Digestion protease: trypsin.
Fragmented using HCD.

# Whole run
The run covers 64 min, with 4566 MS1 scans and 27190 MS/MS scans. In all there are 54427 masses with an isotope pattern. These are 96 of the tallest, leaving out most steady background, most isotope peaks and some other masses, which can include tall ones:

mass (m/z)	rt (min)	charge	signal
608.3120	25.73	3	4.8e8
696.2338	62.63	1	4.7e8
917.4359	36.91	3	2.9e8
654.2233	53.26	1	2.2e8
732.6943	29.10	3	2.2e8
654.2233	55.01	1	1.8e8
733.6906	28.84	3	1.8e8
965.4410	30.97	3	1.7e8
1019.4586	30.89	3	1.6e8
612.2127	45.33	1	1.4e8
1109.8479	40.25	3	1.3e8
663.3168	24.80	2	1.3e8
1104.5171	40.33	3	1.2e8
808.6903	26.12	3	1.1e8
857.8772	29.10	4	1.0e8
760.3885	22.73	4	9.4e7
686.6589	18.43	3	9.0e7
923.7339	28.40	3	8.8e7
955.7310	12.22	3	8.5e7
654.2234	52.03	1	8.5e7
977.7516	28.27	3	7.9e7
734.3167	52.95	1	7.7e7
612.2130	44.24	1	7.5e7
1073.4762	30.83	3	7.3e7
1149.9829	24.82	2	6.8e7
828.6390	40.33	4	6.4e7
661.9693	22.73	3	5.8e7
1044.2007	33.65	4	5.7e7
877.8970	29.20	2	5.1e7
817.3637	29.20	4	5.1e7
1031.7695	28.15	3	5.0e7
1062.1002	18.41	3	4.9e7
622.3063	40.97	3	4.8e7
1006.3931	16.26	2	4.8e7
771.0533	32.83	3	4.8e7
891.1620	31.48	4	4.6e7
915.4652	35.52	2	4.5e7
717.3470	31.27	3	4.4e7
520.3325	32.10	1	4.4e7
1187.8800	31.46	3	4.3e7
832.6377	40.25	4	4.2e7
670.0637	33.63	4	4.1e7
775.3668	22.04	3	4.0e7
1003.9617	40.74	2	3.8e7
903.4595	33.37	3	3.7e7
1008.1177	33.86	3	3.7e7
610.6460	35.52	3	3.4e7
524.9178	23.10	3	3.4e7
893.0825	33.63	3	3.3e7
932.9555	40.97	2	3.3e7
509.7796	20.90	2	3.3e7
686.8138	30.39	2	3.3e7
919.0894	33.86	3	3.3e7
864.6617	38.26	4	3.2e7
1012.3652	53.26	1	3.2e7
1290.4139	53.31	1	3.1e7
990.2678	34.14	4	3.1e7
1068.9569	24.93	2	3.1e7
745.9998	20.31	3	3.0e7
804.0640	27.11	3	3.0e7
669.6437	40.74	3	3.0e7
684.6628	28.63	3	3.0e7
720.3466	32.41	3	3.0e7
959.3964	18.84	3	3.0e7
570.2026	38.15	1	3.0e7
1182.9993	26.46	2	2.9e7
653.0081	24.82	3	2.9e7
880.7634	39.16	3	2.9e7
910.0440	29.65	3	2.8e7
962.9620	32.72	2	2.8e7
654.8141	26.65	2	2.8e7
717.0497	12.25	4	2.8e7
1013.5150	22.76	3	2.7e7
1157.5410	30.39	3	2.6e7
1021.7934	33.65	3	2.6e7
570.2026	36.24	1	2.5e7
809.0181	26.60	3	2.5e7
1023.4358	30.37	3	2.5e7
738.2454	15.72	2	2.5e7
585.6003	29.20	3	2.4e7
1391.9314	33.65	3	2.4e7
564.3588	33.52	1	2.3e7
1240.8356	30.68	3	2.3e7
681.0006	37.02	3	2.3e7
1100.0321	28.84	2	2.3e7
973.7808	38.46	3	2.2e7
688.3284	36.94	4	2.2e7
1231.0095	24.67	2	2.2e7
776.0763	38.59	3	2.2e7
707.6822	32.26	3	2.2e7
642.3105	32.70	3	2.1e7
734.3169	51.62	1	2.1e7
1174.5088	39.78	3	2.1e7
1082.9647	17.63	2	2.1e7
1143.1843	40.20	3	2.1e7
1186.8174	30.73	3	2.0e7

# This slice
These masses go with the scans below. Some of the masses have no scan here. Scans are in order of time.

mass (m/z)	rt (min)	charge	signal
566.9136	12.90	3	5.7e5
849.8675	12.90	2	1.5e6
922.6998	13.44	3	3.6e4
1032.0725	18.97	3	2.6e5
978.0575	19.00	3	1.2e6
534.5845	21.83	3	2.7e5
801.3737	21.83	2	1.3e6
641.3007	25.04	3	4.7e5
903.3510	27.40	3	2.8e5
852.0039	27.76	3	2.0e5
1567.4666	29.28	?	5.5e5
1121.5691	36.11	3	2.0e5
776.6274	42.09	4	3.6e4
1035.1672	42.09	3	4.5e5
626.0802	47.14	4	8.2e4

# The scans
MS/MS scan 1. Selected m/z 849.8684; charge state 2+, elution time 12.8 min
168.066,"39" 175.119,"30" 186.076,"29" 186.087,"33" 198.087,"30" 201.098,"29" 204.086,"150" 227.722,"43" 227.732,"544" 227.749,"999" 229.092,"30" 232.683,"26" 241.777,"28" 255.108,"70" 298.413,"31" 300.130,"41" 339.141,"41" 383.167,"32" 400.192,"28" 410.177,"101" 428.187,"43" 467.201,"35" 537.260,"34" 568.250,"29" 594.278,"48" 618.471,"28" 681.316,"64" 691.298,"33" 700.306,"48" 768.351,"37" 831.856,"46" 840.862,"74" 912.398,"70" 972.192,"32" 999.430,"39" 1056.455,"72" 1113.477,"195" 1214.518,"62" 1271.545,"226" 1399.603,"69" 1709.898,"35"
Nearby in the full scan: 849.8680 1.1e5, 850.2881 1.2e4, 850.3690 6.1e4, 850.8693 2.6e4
Peak assignments:
175.119,y1
537.260,y5
594.278,y6
681.316,y7
768.351,y8
912.398,y10
999.430,y11
1056.455,y12
1113.477,y13
1214.518,y14
1271.545,y15
1399.603,y17
229.092,b4
300.130,b5
428.187,b7
700.306,b11
691.298,y17-H2O++
339.141,b6-H2O
410.177,b7-H2O
467.201,b8-H2O
568.250,b9-H2O
201.098,a4
400.192,a7
840.862,p-H2O++
186.087,GGA internal
Best match: GGGGAGAGTGGSGSSSGSSTSR - 0.99

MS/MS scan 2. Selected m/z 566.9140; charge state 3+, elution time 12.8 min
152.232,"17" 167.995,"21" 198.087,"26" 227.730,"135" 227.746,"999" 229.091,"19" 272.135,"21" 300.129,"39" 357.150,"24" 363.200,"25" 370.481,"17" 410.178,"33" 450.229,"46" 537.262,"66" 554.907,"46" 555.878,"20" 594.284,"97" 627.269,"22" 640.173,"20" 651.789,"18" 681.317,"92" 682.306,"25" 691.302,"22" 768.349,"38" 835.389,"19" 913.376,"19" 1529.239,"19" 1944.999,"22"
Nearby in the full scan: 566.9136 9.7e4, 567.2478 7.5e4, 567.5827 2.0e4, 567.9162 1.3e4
Same neutral mass as scan 1, at another charge and at about the same time. The peaks in common include that scan's b4, b5, y5, y6, y7 and y8.
Peak assignments:
363.200,y3
450.229,y4
537.262,y5
594.284,y6
681.317,y7
768.349,y8
229.091,b4
300.129,b5
357.150,b6
627.269,y15-H2O++
691.302,y17-H2O++
410.178,b7-H2O
913.376,b14-H2O
272.135,a5
Best match: GGGGAGAGTGGSGSSSGSSTSR - 0.90

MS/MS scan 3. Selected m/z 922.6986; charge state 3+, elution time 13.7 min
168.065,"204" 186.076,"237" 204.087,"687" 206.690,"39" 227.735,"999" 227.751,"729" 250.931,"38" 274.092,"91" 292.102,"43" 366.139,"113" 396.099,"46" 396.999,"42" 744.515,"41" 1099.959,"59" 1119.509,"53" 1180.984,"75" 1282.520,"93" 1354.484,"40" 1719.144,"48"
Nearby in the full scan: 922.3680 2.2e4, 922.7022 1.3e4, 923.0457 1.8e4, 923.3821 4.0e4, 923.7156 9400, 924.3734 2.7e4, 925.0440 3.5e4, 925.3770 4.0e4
Peak assignments: none
Best match: no confident match

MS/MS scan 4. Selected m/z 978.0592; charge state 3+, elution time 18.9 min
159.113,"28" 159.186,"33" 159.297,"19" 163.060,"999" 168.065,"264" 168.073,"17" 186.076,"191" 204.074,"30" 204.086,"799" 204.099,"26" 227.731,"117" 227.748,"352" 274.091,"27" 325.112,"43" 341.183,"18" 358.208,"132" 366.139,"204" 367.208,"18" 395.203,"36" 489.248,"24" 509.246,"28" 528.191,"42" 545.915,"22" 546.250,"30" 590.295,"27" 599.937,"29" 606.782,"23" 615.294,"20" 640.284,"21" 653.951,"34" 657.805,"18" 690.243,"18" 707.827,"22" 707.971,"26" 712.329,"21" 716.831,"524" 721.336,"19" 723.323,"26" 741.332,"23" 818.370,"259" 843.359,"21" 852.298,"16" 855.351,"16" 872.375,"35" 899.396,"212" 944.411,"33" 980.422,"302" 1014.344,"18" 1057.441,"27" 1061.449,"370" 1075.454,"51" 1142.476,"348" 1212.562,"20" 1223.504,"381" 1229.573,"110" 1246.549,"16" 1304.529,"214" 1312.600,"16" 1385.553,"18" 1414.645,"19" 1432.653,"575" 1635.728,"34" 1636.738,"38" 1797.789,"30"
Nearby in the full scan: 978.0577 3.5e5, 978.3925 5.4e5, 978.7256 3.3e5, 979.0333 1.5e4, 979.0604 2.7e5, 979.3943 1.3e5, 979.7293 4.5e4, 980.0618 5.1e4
Peak assignments:
358.208,y3
489.248,y4
590.295,y5
721.336,y6
395.203,b4
509.246,b5
640.284,b6
741.332,b7
872.375,b8
341.183,y3-NH3
723.323,b7-H2O
855.351,b8-NH3
159.113,a2
367.208,a4
168.065,HexNAc-2H2O
186.076,HexNAc-H2O
204.086,HexNAc
366.139,HexHexNAc
528.191,Hex2HexNAc
545.915,Y2+++
599.937,Y3+++
615.294,Y0++
653.951,Y4+++
707.971,Y5+++
716.831,Y1++
899.396,Y3++
980.422,Y4++
1061.449,Y5++
1229.573,Y0
1432.653,Y1
1635.728,Y2
1797.789,Y3
546.250,Y2+++ iso1
1636.738,Y2 iso1
Best match: SVAHN(+1702.58)MTMPNK - 0.90

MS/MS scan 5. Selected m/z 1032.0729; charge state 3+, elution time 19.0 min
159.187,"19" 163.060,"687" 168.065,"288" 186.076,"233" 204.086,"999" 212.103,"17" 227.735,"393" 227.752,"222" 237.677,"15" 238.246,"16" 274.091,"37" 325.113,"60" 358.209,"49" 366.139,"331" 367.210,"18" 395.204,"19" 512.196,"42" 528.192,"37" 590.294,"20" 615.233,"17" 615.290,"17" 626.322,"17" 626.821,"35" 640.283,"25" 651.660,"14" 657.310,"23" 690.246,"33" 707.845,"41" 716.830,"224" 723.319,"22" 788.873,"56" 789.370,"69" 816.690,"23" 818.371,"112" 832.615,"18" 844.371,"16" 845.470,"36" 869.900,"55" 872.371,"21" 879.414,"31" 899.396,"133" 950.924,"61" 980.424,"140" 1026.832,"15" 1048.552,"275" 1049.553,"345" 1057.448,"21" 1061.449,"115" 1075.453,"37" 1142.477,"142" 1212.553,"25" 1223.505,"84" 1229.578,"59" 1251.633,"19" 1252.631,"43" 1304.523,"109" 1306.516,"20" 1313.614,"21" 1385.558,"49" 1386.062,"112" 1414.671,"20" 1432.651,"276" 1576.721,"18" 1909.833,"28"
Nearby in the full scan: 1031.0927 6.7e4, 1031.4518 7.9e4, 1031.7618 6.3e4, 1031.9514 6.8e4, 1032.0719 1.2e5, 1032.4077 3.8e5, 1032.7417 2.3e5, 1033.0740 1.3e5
Peak assignments:
358.209,y3
590.294,y5
395.204,b4
640.283,b6
872.371,b8
723.319,b7-H2O
367.210,a4
168.065,HexNAc-2H2O
186.076,HexNAc-H2O
204.086,HexNAc
366.139,HexHexNAc
528.192,Hex2HexNAc
615.290,Y0++
716.830,Y1++
818.371,Y2++
899.396,Y3++
980.424,Y4++
1061.449,Y5++
1229.578,Y0
1432.651,Y1
212.103,PN internal
Best match: SVAHNMTMPNK plus an N-glycan near 1865 Da; its composition is open - 0.90

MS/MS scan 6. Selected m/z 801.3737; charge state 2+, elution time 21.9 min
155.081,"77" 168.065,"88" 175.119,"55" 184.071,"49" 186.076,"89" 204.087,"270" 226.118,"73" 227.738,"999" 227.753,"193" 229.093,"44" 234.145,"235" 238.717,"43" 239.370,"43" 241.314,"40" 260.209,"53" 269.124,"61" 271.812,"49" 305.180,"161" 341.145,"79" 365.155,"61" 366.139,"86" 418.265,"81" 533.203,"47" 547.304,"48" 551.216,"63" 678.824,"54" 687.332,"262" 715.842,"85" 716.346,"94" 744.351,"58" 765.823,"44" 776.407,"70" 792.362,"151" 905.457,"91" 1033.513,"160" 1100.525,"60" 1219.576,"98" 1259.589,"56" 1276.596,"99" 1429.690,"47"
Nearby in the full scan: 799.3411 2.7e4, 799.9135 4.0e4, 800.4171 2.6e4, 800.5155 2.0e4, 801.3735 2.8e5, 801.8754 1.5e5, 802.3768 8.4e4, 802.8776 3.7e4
Peak assignments:
234.145,y2
305.180,y3
418.265,y4
547.304,y5
776.407,y7
905.457,y8
1033.513,y9
1219.576,y11
1276.596,y12
687.332,y13++
715.842,y14++
744.351,y15++
229.093,b4
678.824,y13-NH3++
365.155,b6-H2O
551.216,b8-H2O
792.362,p-H2O++
155.081,GP internal
269.124,GGGP internal
341.145,PGGE internal
716.346,y14++ iso1
Best match: GGGGPGGEQETQELASK - 0.99

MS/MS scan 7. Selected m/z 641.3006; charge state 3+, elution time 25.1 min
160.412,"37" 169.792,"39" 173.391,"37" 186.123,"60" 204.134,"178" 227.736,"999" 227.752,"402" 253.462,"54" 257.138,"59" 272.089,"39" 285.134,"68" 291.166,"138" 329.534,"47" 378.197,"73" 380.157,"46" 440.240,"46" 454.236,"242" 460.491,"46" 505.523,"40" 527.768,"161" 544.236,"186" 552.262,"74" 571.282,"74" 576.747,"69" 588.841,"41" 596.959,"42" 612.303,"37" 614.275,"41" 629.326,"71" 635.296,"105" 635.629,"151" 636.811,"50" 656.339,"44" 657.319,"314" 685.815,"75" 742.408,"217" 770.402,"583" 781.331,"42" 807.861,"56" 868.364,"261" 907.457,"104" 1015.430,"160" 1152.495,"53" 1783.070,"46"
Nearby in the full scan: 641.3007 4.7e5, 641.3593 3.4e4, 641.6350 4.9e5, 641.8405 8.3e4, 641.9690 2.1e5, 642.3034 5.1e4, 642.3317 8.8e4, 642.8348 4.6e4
Peak assignments:
204.134,y2
291.166,y3
378.197,y4
552.262,y6
781.331,y8
868.364,y9
1015.430,y10
1152.495,y11
576.747,y11++
544.236,b4
657.319,b5
770.402,b6
907.457,b7
454.236,b7++
527.768,b8++
571.282,b9++
685.815,b11++
186.123,y2-H2O
807.861,b14-NH3++
629.326,a5
742.408,a6
635.296,p-H2O+++
635.629,p-NH3+++
257.138,HF-CO internal
285.134,HF internal
Best match: EREELIHFSNDSSSSGK - 0.98

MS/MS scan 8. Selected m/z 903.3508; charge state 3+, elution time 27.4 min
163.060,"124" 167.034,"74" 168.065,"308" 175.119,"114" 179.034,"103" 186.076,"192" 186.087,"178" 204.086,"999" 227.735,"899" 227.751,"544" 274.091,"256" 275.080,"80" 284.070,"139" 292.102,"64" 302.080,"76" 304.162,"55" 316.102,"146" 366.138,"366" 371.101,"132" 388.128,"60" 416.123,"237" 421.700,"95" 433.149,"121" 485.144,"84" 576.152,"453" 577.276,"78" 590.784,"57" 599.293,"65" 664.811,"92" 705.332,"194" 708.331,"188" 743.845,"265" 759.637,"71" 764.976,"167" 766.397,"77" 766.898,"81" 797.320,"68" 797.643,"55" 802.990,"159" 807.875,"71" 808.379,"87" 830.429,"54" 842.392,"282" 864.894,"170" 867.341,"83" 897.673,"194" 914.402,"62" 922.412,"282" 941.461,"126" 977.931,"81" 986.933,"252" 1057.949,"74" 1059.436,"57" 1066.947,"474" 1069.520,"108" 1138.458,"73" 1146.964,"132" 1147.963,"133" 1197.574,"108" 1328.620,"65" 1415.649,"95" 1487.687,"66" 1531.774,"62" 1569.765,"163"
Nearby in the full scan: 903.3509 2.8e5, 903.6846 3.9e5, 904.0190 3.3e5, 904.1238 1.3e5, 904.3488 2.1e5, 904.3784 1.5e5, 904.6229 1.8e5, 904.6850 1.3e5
Peak assignments:
175.119,y1
304.162,y2
577.276,y4
705.332,y5
842.392,y6
421.700,y6++
941.461,y7
1069.520,y8
1197.574,y9
599.293,y9++
1328.620,y10
664.811,y10++
1415.649,y11
708.331,y11++
743.845,y12++
807.875,y13++
864.894,y14++
922.412,y15++
986.933,y16++
1066.947,y17++
1146.964,y18++
802.990,y19+++
302.080,b3
416.123,b4
576.152,b5
590.784,y9-NH3++
977.931,y16-H2O++
1057.949,y17-H2O++
1138.458,y18-NH3++
284.070,b3-H2O
388.128,a4
897.673,p-NH3+++
186.087,AN internal
275.080,NC(+57.02) internal
433.149,SANC(+57.02) internal
808.379,y13++ iso1
Best match: C(+39.99)SANC(+57.02)C(+57.02)EDNQASMQQVHQC(+57.02)IER - 0.70 or other - 0.30

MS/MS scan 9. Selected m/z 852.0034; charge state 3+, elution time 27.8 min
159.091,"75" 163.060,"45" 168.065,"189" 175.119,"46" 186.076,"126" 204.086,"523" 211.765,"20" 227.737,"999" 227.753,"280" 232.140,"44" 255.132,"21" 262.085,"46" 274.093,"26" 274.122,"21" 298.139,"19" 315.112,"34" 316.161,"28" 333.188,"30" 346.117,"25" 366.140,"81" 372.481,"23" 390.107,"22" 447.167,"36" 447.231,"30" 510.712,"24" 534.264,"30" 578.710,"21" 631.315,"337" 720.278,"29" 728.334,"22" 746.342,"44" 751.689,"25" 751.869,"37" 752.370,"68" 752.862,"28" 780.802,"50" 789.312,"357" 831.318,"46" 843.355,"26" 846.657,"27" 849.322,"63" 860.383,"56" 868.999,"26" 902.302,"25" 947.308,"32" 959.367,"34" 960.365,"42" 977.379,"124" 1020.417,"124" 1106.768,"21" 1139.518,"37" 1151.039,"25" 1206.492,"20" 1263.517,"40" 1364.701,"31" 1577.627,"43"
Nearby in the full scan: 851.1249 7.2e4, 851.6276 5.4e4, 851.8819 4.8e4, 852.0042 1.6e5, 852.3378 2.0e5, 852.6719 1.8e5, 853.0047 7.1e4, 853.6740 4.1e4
Peak assignments:
175.119,y1
232.140,y2
333.188,y3
447.231,y4
534.264,y5
631.315,y6
316.161,y6++
746.342,y7
860.383,y8
1020.417,y9
510.712,y9++
1206.492,y10
1263.517,y11
1577.627,y14
789.312,y14++
262.085,b2
447.167,b4
720.278,b6
849.322,b7
977.379,b8
728.334,y7-H2O
843.355,y8-NH3
780.802,y14-NH3++
831.318,b7-H2O
959.367,b8-H2O
315.112,PGC(+57.02) internal
346.117,C(+57.02)GQ internal
390.107,C(+57.02)ND internal
159.091,immonium W
Best match: TC(+57.02)GQC(+57.02)LEQPGC(+57.02)GWC(+57.02)NDPSNTGR - 0.99

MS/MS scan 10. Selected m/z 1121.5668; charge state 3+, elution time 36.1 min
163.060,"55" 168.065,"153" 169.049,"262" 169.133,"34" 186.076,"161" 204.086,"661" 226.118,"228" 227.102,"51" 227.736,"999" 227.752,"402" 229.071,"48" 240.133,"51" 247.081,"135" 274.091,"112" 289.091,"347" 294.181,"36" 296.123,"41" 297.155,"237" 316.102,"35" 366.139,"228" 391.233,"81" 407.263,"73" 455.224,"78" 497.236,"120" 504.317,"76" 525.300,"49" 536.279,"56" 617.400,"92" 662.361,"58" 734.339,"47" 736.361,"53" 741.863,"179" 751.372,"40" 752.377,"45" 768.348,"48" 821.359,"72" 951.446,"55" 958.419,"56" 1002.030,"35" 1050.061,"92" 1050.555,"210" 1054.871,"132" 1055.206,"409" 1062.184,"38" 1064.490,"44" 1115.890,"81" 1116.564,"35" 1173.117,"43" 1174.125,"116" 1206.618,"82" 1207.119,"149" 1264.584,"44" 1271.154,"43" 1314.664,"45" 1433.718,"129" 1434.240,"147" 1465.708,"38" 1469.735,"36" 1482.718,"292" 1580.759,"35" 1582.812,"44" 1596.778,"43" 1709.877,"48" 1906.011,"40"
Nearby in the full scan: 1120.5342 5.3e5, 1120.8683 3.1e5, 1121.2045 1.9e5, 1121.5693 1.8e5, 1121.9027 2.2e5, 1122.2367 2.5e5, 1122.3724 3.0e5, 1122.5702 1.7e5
Peak assignments:
734.339,y6
821.359,y7
958.419,y8
1482.718,y13
741.863,y13++
1050.061,y19++
1206.618,y22++
1433.718,y27++
1054.871,y30+++
497.236,b5
736.361,b8
951.446,b10
1264.584,b13
1465.708,y13-NH3
1115.890,p-NH3+++
1050.555,y19++ iso1
1055.206,y30+++ iso1
1207.119,y22++ iso1
Best match: AEPQAPAASQPSEPPPVLIPSINIHSENTENK - 0.90

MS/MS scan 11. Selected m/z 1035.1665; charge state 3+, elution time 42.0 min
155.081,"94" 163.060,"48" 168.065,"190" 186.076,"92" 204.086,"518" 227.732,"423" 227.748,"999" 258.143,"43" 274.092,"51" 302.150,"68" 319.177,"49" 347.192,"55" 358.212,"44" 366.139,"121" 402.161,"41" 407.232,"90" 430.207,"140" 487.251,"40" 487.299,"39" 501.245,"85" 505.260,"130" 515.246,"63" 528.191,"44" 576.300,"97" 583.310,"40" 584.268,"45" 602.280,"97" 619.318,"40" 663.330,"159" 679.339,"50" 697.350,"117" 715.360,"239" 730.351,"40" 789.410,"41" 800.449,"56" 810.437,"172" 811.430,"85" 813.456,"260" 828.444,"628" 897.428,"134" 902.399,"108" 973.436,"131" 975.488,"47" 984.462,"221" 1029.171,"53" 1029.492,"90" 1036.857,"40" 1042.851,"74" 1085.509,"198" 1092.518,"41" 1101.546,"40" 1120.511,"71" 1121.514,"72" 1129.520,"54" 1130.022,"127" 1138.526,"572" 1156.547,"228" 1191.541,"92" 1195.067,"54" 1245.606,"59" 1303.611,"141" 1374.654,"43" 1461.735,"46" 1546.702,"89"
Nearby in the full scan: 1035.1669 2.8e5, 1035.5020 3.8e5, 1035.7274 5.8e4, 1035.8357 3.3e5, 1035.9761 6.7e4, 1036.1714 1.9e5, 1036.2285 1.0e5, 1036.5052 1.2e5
Peak assignments:
347.192,y3
505.260,y5
576.300,y6
663.330,y7
897.428,y9
984.462,y10
1085.509,y11
1156.547,y12
1303.611,y13
1374.654,y14
1546.702,y16
1138.526,y23++
1195.067,y24++
515.246,b6
602.280,b7
715.360,b8
828.444,b9
258.143,y2-H2O
487.251,y5-H2O
1129.520,y23-H2O++
1130.022,y23-NH3++
584.268,b7-H2O
697.350,b8-H2O
810.437,b9-H2O
800.449,a9
1029.171,p-H2O+++
1029.492,p-NH3+++
155.081,PG internal
302.150,PGF internal
402.161,TQGD internal
430.207,PGFQ internal
501.245,PGFQA internal
Best match: LGGSAESLIPGFQATQGDAFATSSFSAGTAEK - 0.90

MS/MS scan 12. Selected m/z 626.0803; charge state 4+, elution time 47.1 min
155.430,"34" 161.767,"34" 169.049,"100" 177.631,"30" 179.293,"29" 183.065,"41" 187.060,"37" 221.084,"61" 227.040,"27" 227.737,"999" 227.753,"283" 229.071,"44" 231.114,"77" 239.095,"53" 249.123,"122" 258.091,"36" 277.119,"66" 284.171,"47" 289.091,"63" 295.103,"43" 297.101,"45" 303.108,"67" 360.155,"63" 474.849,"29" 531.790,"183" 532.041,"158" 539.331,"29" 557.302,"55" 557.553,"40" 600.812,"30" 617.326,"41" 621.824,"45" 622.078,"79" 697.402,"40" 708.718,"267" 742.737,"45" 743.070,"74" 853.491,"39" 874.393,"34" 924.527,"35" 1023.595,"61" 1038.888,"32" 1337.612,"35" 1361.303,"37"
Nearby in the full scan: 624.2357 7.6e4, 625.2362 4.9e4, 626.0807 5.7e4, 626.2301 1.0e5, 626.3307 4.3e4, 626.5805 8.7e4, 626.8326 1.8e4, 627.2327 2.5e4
Peak assignments:
284.171,y2
539.331,y5
697.402,y7
853.491,y9
924.527,y10
1023.595,y11
708.718,y21+++
531.790,y21++++
277.119,b2
360.155,b3-H2O
249.123,a2
621.824,p-NH3++++
532.041,y21++++ iso1
622.078,p-NH3++++ iso1
Best match: EFTPC(+57.02)AQAAFQKVVAGVASALAHK - 0.90

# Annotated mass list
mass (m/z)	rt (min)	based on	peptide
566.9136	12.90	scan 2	GGGGAGAGTGGSGSSSGSSTSR
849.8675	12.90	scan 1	GGGGAGAGTGGSGSSSGSSTSR
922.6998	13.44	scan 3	unlabelled
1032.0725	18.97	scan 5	SVAHNMTMPNK carrying about 1865 Da of N-glycan of unsettled composition
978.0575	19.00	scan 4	SVAHN(+1702.58)MTMPNK
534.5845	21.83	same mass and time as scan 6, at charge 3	GGGGPGGEQETQELASK
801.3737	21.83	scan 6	GGGGPGGEQETQELASK
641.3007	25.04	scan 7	EREELIHFSNDSSSSGK
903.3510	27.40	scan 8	C(+39.99)SANC(+57.02)C(+57.02)EDNQASMQQVHQC(+57.02)IER (uncertain)
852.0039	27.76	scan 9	TC(+57.02)GQC(+57.02)LEQPGC(+57.02)GWC(+57.02)NDPSNTGR
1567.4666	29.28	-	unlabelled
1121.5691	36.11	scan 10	AEPQAPAASQPSEPPPVLIPSINIHSENTENK
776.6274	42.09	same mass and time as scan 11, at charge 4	LGGSAESLIPGFQATQGDAFATSSFSAGTAEK
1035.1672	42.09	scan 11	LGGSAESLIPGFQATQGDAFATSSFSAGTAEK
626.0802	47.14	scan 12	EFTPC(+57.02)AQAAFQKVVAGVASALAHK